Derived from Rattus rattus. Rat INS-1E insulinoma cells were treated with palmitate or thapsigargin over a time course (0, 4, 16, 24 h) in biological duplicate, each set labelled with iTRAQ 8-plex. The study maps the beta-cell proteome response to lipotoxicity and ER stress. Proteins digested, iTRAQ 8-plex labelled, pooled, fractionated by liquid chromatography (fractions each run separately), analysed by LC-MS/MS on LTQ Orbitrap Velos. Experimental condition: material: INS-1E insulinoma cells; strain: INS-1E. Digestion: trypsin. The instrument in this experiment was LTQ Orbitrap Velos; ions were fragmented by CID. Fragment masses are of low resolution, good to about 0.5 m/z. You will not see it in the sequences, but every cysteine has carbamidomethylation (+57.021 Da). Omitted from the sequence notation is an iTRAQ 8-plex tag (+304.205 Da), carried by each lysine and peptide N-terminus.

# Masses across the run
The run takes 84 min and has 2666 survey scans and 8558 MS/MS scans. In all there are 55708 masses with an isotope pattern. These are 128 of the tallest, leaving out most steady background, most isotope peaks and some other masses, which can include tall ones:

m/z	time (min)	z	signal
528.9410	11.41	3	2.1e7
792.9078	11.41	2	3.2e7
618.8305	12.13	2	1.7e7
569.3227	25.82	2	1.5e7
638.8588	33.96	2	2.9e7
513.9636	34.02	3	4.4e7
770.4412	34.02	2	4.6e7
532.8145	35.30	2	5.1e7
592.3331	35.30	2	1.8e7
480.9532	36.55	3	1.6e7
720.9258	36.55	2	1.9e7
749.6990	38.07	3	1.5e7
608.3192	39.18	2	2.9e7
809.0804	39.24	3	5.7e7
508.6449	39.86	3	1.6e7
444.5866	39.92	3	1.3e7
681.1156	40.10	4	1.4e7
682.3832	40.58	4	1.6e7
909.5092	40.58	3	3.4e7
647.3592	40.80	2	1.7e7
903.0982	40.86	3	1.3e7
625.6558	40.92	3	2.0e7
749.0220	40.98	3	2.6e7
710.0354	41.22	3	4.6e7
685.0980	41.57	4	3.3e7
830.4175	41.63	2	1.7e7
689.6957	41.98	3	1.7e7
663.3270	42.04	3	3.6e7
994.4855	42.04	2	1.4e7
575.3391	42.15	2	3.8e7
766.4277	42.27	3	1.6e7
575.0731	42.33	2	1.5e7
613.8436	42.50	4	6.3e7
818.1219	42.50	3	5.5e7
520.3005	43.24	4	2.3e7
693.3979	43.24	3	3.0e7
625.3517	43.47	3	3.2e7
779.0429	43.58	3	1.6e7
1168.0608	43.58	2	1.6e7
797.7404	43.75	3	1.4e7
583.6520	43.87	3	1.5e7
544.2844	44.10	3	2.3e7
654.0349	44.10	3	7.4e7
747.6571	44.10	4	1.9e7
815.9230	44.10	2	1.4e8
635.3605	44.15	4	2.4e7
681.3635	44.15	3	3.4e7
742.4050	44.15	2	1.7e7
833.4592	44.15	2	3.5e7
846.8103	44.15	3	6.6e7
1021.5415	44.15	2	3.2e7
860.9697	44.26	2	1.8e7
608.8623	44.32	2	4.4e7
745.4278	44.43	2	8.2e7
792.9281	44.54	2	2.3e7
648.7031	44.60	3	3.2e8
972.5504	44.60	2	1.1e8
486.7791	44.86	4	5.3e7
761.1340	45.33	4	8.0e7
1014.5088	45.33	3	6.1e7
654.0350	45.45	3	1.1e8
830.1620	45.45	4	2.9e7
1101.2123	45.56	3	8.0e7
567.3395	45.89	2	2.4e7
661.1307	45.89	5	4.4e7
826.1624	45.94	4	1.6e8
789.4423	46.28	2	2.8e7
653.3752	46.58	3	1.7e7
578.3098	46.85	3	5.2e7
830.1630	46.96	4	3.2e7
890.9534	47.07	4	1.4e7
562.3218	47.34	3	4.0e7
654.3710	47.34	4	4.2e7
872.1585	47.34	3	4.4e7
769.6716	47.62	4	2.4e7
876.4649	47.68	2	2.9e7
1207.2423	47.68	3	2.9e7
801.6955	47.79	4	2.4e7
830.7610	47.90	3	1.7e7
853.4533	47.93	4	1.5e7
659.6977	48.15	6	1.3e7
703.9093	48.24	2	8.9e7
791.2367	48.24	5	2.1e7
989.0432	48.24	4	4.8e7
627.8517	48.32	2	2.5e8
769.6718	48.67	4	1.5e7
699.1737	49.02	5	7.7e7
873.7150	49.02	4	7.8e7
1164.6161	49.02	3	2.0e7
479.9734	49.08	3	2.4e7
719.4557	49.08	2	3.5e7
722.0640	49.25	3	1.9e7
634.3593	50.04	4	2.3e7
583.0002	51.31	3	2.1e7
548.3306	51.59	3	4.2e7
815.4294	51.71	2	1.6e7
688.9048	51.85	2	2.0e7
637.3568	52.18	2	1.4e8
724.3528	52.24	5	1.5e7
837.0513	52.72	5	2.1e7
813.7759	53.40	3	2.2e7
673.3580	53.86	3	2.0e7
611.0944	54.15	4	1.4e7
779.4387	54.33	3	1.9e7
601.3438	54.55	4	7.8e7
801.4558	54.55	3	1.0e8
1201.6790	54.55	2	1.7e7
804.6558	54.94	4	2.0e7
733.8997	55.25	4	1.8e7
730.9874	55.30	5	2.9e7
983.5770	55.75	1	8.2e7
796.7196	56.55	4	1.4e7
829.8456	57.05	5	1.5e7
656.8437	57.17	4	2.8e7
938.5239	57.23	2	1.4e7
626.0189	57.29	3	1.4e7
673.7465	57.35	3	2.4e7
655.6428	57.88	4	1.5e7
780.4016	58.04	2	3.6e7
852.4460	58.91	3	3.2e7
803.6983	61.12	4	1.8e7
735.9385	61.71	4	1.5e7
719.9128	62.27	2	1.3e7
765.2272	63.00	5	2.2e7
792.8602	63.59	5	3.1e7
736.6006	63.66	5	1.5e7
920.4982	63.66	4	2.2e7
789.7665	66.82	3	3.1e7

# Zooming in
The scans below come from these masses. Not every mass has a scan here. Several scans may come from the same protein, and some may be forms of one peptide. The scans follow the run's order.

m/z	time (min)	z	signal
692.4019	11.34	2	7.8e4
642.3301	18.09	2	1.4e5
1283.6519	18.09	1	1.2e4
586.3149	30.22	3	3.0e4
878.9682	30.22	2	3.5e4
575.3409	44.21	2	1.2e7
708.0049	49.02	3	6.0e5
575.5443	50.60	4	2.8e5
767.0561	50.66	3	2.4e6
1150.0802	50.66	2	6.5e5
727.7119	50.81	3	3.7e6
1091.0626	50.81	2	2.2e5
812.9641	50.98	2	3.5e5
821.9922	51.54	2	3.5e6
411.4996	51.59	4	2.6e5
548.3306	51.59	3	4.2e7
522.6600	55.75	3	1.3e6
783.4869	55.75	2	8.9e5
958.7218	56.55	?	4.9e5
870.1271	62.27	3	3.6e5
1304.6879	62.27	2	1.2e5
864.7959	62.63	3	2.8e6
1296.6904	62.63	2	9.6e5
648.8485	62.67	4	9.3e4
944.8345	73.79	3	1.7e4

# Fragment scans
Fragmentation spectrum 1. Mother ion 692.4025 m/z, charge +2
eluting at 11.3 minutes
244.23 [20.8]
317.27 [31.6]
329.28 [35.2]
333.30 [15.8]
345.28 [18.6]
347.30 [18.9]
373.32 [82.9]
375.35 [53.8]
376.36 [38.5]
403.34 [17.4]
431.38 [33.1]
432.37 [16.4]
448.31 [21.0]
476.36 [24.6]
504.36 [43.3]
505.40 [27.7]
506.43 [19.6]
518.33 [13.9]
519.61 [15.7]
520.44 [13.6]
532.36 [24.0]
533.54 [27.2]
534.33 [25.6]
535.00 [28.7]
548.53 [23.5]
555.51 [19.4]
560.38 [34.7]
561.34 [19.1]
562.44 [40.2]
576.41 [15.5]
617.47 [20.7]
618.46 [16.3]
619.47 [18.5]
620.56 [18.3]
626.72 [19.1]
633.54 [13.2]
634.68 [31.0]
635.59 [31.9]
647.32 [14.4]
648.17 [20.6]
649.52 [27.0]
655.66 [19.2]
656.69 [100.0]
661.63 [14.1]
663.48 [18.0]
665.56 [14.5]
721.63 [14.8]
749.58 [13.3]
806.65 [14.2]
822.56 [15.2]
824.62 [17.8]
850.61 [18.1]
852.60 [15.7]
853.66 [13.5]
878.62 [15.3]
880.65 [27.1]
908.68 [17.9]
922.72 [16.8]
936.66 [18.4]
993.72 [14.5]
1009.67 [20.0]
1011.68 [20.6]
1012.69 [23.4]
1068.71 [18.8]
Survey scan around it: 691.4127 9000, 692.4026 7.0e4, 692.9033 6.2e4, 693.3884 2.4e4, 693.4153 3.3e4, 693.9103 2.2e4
Top candidate: no peptide assigned

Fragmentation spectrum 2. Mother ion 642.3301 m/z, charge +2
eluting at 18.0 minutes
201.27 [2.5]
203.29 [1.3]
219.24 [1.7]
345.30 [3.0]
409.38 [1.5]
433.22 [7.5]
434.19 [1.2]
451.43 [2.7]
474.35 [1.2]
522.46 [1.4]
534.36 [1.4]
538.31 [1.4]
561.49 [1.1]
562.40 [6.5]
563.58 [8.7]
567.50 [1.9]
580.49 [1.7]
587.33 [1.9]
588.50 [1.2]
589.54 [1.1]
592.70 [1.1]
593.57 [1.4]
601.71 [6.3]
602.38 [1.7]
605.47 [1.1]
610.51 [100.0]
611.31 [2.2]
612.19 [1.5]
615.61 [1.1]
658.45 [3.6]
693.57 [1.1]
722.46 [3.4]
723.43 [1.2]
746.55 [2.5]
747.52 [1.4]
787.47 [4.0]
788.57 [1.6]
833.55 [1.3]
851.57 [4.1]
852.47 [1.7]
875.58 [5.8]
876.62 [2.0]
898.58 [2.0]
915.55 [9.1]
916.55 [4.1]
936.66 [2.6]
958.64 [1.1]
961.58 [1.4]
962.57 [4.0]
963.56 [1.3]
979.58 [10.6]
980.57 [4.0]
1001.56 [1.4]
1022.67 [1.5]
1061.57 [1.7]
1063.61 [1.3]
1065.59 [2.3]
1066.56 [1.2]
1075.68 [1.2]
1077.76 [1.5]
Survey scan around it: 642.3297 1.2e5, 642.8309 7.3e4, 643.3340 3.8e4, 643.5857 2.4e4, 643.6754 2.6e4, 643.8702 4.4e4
Top candidate: QEALEM(ox)SR - highly likely
Labelled peaks: {"y6": 722.46, "y7": 851.57, "b1": 433.22, "b2": 562.40, "b4": 746.55, "b5": 875.58, "b1+i": 434.19, "y6+i": 723.43, "b4+i": 747.52, "y7+i": 852.47, "b5+i": 876.62}

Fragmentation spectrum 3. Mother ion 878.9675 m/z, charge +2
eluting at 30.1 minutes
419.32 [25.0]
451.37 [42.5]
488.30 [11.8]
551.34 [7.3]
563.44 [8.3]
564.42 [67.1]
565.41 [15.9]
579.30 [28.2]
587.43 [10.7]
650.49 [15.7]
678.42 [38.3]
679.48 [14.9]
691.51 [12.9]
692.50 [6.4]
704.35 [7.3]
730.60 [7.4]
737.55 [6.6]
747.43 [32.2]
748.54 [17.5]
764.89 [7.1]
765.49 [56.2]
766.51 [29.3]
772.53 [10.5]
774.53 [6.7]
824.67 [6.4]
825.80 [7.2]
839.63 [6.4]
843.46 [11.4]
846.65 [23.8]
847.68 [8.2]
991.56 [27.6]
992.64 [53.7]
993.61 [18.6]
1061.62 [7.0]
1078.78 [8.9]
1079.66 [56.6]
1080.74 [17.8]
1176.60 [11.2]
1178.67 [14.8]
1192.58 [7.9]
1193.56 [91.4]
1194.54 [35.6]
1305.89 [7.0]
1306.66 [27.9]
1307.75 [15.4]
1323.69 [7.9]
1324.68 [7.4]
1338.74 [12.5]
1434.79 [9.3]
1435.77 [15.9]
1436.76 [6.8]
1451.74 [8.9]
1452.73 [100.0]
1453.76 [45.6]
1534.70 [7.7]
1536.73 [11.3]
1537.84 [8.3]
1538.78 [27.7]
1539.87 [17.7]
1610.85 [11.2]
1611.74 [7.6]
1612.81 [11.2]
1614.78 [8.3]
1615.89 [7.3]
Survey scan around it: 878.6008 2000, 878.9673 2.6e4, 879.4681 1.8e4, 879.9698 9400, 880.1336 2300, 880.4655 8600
Top candidate: NCVSPESDIK - almost certain
Labelled peaks: {"y1": 451.37, "y2": 564.42, "y3": 679.48, "y4": 766.51, "y6": 992.64, "y7": 1079.66, "y8": 1178.67, "y9": 1338.74, "b1": 419.32, "b2": 579.30, "b3": 678.42, "b4": 765.49, "b6": 991.56, "b8": 1193.56, "b9": 1306.66, "b4-H2O": 747.43, "b8-NH3": 1176.60, "a2": 551.34, "a3": 650.49, "a4": 737.55, "y2+i": 565.41, "y6+i": 993.61, "y7+i": 1080.74, "b8+i": 1194.54, "b9+i": 1307.75}

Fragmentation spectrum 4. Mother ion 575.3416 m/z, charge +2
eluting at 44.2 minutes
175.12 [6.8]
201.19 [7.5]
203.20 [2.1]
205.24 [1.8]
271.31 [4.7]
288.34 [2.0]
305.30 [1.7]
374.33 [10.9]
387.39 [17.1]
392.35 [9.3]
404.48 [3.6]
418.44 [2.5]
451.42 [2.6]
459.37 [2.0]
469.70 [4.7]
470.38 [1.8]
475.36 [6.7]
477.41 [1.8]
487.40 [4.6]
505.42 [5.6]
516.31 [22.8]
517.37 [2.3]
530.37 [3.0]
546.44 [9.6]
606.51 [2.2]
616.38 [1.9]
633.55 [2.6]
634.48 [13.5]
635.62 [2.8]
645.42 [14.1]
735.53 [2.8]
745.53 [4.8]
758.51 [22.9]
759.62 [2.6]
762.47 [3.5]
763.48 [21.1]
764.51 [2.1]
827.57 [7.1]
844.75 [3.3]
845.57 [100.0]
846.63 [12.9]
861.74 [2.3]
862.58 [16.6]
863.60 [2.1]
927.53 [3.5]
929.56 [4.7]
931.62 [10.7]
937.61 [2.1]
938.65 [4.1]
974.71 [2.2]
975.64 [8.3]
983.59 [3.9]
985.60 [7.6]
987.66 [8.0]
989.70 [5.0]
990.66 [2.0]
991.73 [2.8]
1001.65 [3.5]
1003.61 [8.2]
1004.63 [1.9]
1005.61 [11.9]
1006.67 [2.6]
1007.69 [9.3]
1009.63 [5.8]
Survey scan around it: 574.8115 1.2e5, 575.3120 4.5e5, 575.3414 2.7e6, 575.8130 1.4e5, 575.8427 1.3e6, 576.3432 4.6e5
Top candidate: SLEEVLR - highly likely / SIEEVLR - less likely
These differ only by I and L, which have the same mass.
Labelled peaks, assuming the first: {"y1": 175.12, "y2": 288.34, "y3": 387.39, "y4": 516.31, "y5": 645.42, "y6": 758.51, "b1": 392.35, "b2": 505.42, "b3": 634.48, "b4": 763.48, "b5": 862.58, "b6": 975.64, "y2-NH3": 271.31, "b2-H2O": 487.40, "b3-H2O": 616.38, "b4-H2O": 745.53, "b5-NH3": 845.57, "a2": 477.41, "a3": 606.51, "a4": 735.53, "y4+i": 517.37, "b3+i": 635.62, "y6+i": 759.62, "b4+i": 764.51, "b5-NH3+i": 846.63, "b5+i": 863.60}

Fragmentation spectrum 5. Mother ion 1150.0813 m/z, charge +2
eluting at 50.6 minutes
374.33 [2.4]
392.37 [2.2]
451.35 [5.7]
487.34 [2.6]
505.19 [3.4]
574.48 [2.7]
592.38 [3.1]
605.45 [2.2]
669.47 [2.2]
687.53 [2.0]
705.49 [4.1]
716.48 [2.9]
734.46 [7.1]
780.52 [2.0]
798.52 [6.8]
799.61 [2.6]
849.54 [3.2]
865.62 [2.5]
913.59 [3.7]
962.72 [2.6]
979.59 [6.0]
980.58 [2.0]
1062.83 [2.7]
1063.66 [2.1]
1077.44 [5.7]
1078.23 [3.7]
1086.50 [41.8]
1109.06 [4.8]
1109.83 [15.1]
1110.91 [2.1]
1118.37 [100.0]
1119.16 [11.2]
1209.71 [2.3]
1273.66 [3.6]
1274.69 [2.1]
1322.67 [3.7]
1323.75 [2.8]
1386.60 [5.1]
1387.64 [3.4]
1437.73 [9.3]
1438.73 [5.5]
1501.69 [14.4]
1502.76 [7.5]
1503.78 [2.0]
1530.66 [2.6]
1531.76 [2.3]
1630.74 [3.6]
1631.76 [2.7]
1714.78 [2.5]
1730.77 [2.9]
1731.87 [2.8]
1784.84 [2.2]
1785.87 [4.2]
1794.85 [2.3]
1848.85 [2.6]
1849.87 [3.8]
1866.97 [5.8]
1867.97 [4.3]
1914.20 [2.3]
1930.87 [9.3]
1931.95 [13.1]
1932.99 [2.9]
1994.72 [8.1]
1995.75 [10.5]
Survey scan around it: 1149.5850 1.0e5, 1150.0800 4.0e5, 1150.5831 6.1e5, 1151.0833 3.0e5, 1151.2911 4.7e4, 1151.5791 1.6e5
Top candidate: SLSLCNM(ox)FLDEM(ox)AK - almost certain
Labelled peaks: {"y1": 451.35, "y3": 669.47, "y4": 798.52, "y5": 913.59, "y12": 1794.85, "b1": 392.37, "b3": 592.38, "b4": 705.49, "b5": 865.62, "b6": 979.59, "b8": 1273.66, "b9": 1386.60, "b10": 1501.69, "b11": 1630.74, "b13": 1848.85, "y4-H2O": 780.52, "b2-H2O": 487.34, "b3-H2O": 574.48, "b4-H2O": 687.53, "y4+i": 799.61, "b6+i": 980.58, "b8+i": 1274.69, "b9+i": 1387.64, "b10+i": 1502.76, "b11+i": 1631.76}

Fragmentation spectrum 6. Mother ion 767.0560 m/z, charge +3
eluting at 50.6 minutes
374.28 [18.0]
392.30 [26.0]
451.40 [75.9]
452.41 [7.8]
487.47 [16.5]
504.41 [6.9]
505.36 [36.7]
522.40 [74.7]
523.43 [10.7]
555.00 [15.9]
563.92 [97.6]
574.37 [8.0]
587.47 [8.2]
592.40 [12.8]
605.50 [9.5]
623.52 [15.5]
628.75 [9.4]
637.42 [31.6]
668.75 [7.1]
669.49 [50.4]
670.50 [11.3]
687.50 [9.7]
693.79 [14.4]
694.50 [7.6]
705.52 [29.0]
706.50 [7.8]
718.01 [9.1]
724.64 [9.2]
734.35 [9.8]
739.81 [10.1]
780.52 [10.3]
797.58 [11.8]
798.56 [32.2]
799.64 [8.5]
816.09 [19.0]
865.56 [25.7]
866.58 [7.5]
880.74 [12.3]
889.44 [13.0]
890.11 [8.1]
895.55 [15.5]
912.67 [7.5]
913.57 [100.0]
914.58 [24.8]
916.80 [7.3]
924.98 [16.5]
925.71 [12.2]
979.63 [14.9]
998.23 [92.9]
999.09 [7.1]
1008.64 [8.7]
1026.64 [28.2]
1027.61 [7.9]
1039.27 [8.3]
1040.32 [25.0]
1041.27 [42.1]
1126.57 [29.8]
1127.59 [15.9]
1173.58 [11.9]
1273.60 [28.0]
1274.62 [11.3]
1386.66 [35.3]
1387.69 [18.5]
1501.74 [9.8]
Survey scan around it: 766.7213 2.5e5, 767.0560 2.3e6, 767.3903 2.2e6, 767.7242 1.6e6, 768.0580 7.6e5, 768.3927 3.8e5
The same neutral mass as scan 5, in a different charge state and at about the same time. The peaks in common include that scan's b6, b8, b9, b10, y1, y3, y4 and y5.
Top candidate: SLSLCNM(ox)FLDEM(ox)AK - almost certain
Labelled peaks: {"y1": 451.40, "y2": 522.40, "y3": 669.49, "y4": 798.56, "y5": 913.57, "y6": 1026.64, "y7": 1173.58, "y7^2": 587.47, "y9^2": 718.01, "b1": 392.30, "b2": 505.36, "b3": 592.40, "b4": 705.52, "b5": 865.56, "b6": 979.63, "b7": 1126.57, "b7^2": 563.92, "b8": 1273.60, "b8^2": 637.42, "b9": 1386.66, "b9^2": 693.79, "b10": 1501.74, "b11^2": 816.09, "b13^2": 924.98, "y2-H2O": 504.41, "y4-H2O": 780.52, "y5-H2O": 895.55, "y6-H2O": 1008.64, "b2-H2O": 487.47, "b3-H2O": 574.37, "b4-H2O": 687.50, "b7-H2O^2": 555.00, "y1+i": 452.41, "y2+i": 523.43, "y3+i": 670.50, "b4+i": 706.50, "y4+i": 799.64, "b5+i": 866.58, "y5+i": 914.58, "y6+i": 1027.61, "b7+i": 1127.59, "b8+i": 1274.62, "b9+i": 1387.69}

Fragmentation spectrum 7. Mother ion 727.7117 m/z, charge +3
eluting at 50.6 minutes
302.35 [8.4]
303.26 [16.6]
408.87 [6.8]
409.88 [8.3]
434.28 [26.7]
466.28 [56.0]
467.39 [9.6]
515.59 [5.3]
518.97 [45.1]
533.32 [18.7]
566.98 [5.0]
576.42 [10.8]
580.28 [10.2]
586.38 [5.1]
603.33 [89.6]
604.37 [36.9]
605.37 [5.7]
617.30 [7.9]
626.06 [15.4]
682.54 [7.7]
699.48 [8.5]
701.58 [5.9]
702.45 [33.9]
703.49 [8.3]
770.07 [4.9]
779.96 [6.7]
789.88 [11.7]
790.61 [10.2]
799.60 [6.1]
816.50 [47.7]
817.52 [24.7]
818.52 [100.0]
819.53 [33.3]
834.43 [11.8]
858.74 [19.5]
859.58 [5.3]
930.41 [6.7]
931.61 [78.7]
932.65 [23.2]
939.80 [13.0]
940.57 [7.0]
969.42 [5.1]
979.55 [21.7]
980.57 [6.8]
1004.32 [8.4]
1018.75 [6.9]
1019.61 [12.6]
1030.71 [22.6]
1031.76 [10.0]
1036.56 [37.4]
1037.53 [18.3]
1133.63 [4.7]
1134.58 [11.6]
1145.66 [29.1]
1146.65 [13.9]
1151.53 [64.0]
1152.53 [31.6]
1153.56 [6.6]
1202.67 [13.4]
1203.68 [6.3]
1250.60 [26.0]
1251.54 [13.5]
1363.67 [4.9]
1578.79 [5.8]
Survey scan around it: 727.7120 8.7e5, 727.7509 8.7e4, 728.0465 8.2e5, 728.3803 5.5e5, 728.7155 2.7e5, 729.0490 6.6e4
Top candidate: EVADVLVDGYNVHYGAR - almost certain
Labelled peaks: {"y3": 303.26, "y4": 466.28, "y5": 603.33, "y5^2": 302.35, "y6": 702.45, "y7": 816.50, "y7^2": 408.87, "y8": 979.55, "y9": 1036.56, "y9^2": 518.97, "y10": 1151.53, "y11": 1250.60, "y11^2": 626.06, "y12": 1363.67, "y12^2": 682.54, "b1": 434.28, "b2": 533.32, "b5": 818.52, "b5^2": 409.88, "b6": 931.61, "b7": 1030.71, "b8": 1145.66, "b9": 1202.67, "b12": 1578.79, "b13^2": 858.74, "b16^2": 1004.32, "y10-H2O": 1133.63, "y10-NH3": 1134.58, "a3 or y10^2": 576.42, "b12^2 or y14^2": 789.88, "y4+i": 467.39, "y6+i": 703.49, "y7+i": 817.52, "b5+i": 819.53, "b6+i": 932.65, "y8+i": 980.57, "b7+i": 1031.76, "y9+i": 1037.53, "b8+i": 1146.65, "y10+i": 1152.53, "b9+i": 1203.68, "y11+i": 1251.54}

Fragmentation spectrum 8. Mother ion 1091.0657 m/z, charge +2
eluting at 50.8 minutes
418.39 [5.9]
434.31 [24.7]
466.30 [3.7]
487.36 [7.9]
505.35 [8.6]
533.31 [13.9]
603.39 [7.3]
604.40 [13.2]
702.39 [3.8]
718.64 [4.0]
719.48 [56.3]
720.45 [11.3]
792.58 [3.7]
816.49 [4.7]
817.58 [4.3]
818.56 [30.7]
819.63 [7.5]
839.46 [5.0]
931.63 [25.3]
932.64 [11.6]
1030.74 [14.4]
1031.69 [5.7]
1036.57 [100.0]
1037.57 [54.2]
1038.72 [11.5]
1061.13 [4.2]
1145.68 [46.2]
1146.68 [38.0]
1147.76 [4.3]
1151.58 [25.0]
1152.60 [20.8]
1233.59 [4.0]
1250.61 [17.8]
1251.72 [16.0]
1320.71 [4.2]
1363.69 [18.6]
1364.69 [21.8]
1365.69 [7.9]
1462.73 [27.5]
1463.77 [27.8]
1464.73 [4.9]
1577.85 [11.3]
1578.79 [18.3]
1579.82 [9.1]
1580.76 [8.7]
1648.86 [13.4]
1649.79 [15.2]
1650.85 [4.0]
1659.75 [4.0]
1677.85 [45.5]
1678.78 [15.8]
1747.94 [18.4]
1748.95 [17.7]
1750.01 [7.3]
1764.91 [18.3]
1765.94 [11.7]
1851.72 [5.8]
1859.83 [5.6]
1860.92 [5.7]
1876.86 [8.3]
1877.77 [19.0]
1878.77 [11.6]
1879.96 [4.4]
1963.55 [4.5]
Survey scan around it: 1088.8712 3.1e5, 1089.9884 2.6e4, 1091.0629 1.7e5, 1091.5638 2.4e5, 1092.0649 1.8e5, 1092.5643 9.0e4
The same neutral mass as scan 7, at another charge and at about the same time. Shared peaks include scan 7's y4, y5, y6, y7, y9, y10, y11 and y12.
Top candidate: EVADVLVDGYNVHYGAR - almost certain
Labelled peaks: {"y4": 466.30, "y5": 603.39, "y6": 702.39, "y7": 816.49, "y9": 1036.57, "y10": 1151.58, "y11": 1250.61, "y12": 1363.69, "y13": 1462.73, "y14": 1577.85, "y15": 1648.86, "y16": 1747.94, "b1": 434.31, "b2": 533.31, "b3": 604.40, "b4": 719.48, "b5": 818.56, "b6": 931.63, "b7": 1030.74, "b8": 1145.68, "b12": 1578.79, "y11-NH3": 1233.59, "a2": 505.35, "b4+i": 720.45, "b5+i": 819.63, "b6+i": 932.64, "b7+i": 1031.69, "y9+i": 1037.57, "b8+i": 1146.68, "y10+i": 1152.60, "y11+i": 1251.72, "y13+i": 1463.77, "b12+i": 1579.82, "y15+i": 1649.79, "y16+i": 1748.95}

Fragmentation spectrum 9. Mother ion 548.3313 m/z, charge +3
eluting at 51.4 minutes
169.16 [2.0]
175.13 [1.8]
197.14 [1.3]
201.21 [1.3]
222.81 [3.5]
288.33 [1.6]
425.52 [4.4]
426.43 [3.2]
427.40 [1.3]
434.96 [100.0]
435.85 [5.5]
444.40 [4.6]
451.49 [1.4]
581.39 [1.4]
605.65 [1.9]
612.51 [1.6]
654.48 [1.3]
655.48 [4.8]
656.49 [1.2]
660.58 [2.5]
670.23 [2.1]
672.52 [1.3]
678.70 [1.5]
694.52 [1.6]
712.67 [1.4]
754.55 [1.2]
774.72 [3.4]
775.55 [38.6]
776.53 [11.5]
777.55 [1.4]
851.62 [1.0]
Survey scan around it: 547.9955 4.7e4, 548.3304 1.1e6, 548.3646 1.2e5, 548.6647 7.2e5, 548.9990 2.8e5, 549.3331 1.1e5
Top candidate: EIIDPVLDRIR - almost certain
Labelled peaks: {"y3": 444.40, "y3^2": 222.81, "y5": 672.52, "y7^2": 434.96, "b3": 660.58, "b4": 775.55, "y5-NH3": 655.48, "y5-NH3+i": 656.49, "b4+i": 776.53}

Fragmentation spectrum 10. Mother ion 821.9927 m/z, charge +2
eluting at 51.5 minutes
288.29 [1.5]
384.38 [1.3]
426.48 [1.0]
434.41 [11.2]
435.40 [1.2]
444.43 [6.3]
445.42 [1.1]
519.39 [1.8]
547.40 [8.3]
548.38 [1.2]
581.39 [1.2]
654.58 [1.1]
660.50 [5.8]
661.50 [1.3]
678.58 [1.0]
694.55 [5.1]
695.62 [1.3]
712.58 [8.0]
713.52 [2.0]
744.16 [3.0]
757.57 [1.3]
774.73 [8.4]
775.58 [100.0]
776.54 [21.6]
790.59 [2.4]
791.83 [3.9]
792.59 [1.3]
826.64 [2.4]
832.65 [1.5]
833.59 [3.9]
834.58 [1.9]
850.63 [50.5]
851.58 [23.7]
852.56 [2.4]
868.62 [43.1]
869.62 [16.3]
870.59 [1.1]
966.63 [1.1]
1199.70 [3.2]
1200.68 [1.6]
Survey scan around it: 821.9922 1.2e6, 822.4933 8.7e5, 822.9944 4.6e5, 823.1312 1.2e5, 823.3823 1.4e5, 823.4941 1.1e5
Same neutral mass as scan 9, at another charge and at about the same time. Recurring here: scan 9's b3, b4 and y3.
Top candidate: EIIDPVLDRIR - almost certain
Labelled peaks: {"y2": 288.29, "y3": 444.43, "y7": 868.62, "b1": 434.41, "b2": 547.40, "b3": 660.50, "b4": 775.58, "b8": 1199.70, "y7-H2O": 850.63, "b1+i": 435.40, "y3+i": 445.42, "b2+i": 548.38, "b3+i": 661.50, "b4+i": 776.54, "y7+i": 869.62, "b8+i": 1200.68}

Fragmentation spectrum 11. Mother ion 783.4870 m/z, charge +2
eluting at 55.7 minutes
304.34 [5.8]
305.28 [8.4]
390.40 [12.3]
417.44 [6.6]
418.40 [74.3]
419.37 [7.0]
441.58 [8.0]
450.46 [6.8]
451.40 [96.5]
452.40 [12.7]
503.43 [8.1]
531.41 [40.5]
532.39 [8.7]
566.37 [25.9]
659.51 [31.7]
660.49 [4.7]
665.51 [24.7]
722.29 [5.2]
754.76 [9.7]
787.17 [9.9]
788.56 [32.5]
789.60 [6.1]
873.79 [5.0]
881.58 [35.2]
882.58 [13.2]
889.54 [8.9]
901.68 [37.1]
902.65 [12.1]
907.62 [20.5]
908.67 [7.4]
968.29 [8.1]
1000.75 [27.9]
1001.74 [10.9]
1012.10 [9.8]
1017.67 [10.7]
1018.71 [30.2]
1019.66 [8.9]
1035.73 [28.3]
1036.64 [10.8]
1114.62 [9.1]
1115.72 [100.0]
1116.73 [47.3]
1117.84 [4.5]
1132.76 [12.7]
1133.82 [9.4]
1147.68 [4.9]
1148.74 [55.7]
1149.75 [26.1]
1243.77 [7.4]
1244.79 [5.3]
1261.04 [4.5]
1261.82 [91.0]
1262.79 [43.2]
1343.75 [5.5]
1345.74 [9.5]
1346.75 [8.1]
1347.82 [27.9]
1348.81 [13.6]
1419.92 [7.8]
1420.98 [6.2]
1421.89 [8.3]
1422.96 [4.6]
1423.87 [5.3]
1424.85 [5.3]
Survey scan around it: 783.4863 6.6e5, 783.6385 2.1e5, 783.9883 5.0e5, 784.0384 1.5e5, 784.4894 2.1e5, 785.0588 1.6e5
Top candidate: LIQEIVDK - almost certain
Labelled peaks: {"y1": 451.40, "y2": 566.37, "y3": 665.51, "y5": 907.62, "y6": 1035.73, "y7": 1148.74, "b1": 418.40, "b2": 531.41, "b3": 659.51, "b4": 788.56, "b5": 901.68, "b6": 1000.75, "b7": 1115.72, "y5-H2O": 889.54, "y6-H2O": 1017.67, "a1": 390.40, "a2": 503.43, "b1+i": 419.37, "y1+i": 452.40, "b2+i": 532.39, "b3+i": 660.49, "b4+i": 789.60, "b5+i": 902.65, "y5+i": 908.67, "b6+i": 1001.74, "y6+i": 1036.64, "b7+i": 1116.73, "y7+i": 1149.75}

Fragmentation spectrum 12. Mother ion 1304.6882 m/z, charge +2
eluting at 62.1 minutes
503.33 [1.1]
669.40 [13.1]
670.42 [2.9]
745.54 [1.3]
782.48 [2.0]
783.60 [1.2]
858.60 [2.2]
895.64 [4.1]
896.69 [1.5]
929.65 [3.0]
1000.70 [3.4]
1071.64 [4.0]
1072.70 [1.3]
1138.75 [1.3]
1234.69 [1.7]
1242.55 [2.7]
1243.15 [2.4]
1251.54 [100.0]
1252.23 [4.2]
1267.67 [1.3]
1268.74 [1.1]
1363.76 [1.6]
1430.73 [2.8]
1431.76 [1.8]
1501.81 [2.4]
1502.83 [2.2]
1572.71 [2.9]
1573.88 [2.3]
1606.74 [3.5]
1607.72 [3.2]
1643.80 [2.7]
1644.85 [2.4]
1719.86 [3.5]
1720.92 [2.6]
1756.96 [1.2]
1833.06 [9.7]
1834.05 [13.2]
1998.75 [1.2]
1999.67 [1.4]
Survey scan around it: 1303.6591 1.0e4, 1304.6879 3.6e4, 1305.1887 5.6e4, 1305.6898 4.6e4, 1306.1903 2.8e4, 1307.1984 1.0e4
Top candidate: VVNQLAAAYEQDLLP(ox)GGCTLR - less likely
Labelled peaks: {"b4": 745.54, "b5": 858.60, "b6": 929.65, "b7": 1000.70, "b8": 1071.64, "b10": 1363.76, "b12": 1606.74, "b13": 1719.86, "b14": 1833.06, "b8+i": 1072.70, "b12+i": 1607.72, "b13+i": 1720.92, "b14+i": 1834.05}

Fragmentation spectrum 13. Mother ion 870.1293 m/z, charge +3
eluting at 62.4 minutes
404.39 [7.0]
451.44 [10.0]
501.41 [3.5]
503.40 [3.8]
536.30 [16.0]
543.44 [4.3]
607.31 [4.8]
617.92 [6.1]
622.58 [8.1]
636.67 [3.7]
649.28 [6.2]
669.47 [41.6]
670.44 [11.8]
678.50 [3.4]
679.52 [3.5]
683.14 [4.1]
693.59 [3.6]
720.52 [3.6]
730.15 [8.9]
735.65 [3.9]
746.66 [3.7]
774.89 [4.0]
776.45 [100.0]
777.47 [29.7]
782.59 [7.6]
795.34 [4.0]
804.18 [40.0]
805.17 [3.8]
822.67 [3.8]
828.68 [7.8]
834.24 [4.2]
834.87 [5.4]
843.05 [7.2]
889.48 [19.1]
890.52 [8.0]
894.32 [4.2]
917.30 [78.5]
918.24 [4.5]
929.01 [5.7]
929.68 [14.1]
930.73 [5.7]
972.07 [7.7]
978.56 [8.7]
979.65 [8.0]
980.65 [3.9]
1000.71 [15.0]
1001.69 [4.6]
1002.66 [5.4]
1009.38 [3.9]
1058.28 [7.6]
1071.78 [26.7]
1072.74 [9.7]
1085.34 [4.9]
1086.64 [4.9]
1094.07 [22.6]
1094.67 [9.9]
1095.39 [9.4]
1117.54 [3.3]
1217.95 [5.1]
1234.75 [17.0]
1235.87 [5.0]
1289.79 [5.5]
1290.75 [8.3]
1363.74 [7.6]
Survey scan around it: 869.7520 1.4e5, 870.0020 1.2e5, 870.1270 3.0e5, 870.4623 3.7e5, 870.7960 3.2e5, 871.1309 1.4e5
Top candidate: VVNQLAAAYEQDLLP(ox)GGCTLR - about even
Labelled peaks: {"y7": 776.45, "y8": 889.48, "y9": 1002.66, "b1": 404.39, "b2": 503.40, "b6": 929.68, "b7": 1000.71, "b8": 1071.78, "b9": 1234.75, "b10": 1363.74, "b11^2": 746.66, "b12^2": 804.18, "b14^2": 917.30, "y20-H2O^2": 1094.07, "y7+i": 777.47, "y8+i": 890.52, "b6+i": 930.73, "b7+i": 1001.69, "b8+i": 1072.74, "b9+i": 1235.87}

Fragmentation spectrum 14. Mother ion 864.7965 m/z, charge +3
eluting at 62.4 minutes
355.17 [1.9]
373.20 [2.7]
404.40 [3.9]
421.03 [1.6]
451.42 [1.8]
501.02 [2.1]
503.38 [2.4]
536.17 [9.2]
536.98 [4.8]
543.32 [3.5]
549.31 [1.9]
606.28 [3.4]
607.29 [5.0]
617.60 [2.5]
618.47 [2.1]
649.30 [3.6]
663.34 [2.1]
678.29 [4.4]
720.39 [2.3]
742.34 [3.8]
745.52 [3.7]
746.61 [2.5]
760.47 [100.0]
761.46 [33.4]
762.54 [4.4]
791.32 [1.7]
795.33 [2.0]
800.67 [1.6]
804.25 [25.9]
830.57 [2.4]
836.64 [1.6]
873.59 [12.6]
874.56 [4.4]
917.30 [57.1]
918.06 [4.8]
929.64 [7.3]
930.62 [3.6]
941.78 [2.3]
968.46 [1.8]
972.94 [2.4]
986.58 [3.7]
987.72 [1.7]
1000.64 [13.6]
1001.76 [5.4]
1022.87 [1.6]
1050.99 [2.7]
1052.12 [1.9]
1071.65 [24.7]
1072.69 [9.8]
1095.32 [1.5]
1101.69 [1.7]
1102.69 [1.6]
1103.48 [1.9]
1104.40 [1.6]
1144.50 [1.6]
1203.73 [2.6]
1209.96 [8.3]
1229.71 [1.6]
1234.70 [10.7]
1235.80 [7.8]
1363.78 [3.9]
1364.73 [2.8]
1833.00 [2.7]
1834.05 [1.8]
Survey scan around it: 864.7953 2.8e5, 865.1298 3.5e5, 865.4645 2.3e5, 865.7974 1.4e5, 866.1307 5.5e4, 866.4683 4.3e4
Top candidate: VVNQLAAAYEQDLLPGGCTLR - almost certain
Labelled peaks: {"y4": 549.31, "y6": 663.34, "y7": 760.47, "y8": 873.59, "y9": 986.58, "y10": 1101.69, "y11": 1229.71, "b1": 404.40, "b2": 503.38, "b4": 745.52, "b6": 929.64, "b7": 1000.64, "b8": 1071.65, "b9": 1234.70, "b10": 1363.78, "b12^2": 804.25, "b14": 1833.00, "b14^2": 917.30, "b20^2": 1209.96, "y7-H2O": 742.34, "a5": 830.57, "y8+i": 874.56, "b6+i": 930.62, "y9+i": 987.72, "b7+i": 1001.76, "b8+i": 1072.69, "b9+i": 1235.80, "b10+i": 1364.73, "b14+i": 1834.05}

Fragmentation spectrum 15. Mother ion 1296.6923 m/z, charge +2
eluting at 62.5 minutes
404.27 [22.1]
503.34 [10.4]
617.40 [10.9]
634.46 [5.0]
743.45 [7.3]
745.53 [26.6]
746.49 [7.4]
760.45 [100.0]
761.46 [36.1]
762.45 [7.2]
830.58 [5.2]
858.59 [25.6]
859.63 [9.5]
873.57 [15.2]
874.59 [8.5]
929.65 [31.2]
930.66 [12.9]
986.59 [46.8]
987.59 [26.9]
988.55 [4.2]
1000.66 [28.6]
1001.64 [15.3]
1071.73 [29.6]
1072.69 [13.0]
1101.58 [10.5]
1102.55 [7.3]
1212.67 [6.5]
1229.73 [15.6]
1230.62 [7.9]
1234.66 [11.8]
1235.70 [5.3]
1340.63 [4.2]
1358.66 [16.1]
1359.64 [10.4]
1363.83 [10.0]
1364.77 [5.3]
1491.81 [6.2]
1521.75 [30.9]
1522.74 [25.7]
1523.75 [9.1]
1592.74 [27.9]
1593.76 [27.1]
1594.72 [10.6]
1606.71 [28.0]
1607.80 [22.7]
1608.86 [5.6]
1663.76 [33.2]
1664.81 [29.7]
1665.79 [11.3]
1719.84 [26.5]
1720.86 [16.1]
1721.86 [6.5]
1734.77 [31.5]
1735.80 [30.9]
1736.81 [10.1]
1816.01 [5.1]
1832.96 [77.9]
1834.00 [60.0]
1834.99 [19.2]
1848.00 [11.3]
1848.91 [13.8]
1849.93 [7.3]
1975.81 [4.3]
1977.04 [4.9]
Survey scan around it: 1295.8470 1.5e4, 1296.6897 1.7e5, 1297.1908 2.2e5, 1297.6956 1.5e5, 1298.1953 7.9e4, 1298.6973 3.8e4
The same neutral mass as scan 14, at another charge and at about the same time. Shared peaks include scan 14's b9, b10, b14, y7, y8, y9, y10 and y11.
Top candidate: VVNQLAAAYEQDLLPGGCTLR - almost certain
Labelled peaks: {"y7": 760.45, "y8": 873.57, "y9": 986.59, "y10": 1101.58, "y11": 1229.73, "y12": 1358.66, "y13": 1521.75, "y14": 1592.74, "y15": 1663.76, "y16": 1734.77, "y17": 1848.00, "y18": 1975.81, "b1": 404.27, "b2": 503.34, "b3": 617.40, "b4": 745.53, "b5": 858.59, "b6": 929.65, "b7": 1000.66, "b8": 1071.73, "b9": 1234.66, "b10": 1363.83, "b11": 1491.81, "b12": 1606.71, "b13": 1719.84, "b14": 1832.96, "y7-NH3": 743.45, "y11-NH3": 1212.67, "y12-H2O": 1340.63, "b14-NH3": 1816.01, "a5": 830.58, "b4+i": 746.49, "y7+i": 761.46, "b5+i": 859.63, "y8+i": 874.59, "b6+i": 930.66, "y9+i": 987.59, "b7+i": 1001.64, "b8+i": 1072.69, "y10+i": 1102.55, "y11+i": 1230.62, "b9+i": 1235.70, "y12+i": 1359.64, "b10+i": 1364.77, "y13+i": 1522.74, "y14+i": 1593.76, "b12+i": 1607.80, "y15+i": 1664.81, "b13+i": 1720.86, "y16+i": 1735.80, "b14+i": 1834.00, "y17+i": 1848.91}

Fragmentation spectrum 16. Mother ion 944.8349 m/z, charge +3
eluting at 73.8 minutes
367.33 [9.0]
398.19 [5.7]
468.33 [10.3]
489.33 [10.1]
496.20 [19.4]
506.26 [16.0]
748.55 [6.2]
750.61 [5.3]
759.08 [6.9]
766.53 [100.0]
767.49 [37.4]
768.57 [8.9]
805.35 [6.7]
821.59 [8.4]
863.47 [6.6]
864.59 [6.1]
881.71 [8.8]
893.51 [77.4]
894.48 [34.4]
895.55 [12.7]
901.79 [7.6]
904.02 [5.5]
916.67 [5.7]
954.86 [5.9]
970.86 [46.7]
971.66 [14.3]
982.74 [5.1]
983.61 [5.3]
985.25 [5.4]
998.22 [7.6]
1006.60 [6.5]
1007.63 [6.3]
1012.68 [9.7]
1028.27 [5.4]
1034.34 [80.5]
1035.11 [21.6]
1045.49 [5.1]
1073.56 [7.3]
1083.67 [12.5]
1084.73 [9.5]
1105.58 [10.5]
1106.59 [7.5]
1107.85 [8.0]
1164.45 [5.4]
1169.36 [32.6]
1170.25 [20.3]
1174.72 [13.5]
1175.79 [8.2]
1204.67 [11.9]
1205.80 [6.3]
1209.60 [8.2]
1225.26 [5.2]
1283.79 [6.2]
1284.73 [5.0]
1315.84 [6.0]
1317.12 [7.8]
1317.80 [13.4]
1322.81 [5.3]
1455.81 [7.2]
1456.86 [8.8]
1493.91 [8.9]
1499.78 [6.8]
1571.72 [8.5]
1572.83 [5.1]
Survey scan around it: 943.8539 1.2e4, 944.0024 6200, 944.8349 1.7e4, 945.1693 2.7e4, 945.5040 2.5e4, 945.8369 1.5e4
Top candidate: GFIRLDM(diox)SEFQERHEVAK - highly likely
Labelled peaks: {"y4": 750.61, "y14^2": 1028.27, "b6": 1006.60, "b7": 1169.36, "b10^2": 766.53, "y8-NH3": 1283.79, "b7+i": 1170.25, "y8-NH3+i": 1284.73}

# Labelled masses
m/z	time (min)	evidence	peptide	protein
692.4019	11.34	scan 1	unknown	-
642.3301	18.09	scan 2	QEALEM(ox)SR	Clpb
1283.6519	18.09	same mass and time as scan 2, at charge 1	QEALEM(ox)SR	Clpb
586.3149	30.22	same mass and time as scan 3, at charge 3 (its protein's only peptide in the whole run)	NCVSPESDIK	Slc22a23 (rests on one peptide)
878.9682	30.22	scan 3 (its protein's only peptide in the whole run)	NCVSPESDIK	Slc22a23 (rests on one peptide)
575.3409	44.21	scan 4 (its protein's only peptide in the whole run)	SLEEVLR	Cebpz (rests on one peptide)
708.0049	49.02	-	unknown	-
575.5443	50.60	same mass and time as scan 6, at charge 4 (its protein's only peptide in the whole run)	SLSLCNM(ox)FLDEM(ox)AK	Nckap1 (rests on one peptide)
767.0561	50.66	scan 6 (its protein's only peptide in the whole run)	SLSLCNM(ox)FLDEM(ox)AK	Nckap1 (rests on one peptide)
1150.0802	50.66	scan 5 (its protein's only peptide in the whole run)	SLSLCNM(ox)FLDEM(ox)AK	Nckap1 (rests on one peptide)
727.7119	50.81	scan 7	EVADVLVDGYNVHYGAR	a variant or close relative of Clpb
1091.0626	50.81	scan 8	EVADVLVDGYNVHYGAR	a variant or close relative of Clpb
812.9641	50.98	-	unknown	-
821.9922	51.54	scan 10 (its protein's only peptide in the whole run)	EIIDPVLDRIR	Tuba4a (rests on one peptide)
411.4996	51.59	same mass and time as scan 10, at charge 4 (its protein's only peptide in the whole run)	EIIDPVLDRIR	Tuba4a (rests on one peptide)
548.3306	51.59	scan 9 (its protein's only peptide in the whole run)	EIIDPVLDRIR	Tuba4a (rests on one peptide)
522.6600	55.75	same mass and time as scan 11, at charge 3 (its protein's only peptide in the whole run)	LIQEIVDK	Fmr1 (rests on one peptide)
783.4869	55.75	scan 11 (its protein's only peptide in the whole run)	LIQEIVDK	Fmr1 (rests on one peptide)
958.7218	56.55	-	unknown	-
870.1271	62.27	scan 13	VVNQLAAAYEQDLLP(ox)GGCTLR (uncertain)	Clpb, if the peptide is right
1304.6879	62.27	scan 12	VVNQLAAAYEQDLLP(ox)GGCTLR (only a guess)	Clpb, if the peptide is right
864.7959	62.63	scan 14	VVNQLAAAYEQDLLPGGCTLR	Clpb
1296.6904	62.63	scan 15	VVNQLAAAYEQDLLPGGCTLR	Clpb
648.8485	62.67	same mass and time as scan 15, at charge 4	VVNQLAAAYEQDLLPGGCTLR	Clpb
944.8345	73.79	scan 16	GFIRLDM(diox)SEFQERHEVAK	Clpb

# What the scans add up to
- Scans 2, 7, 8, 14, 15 and 16: 4 peptides of Mitochondrial disaggregase (Clpb, Q9WTT2, Rattus norvegicus) or of its close relatives. Scans 12 and 13 may belong here too.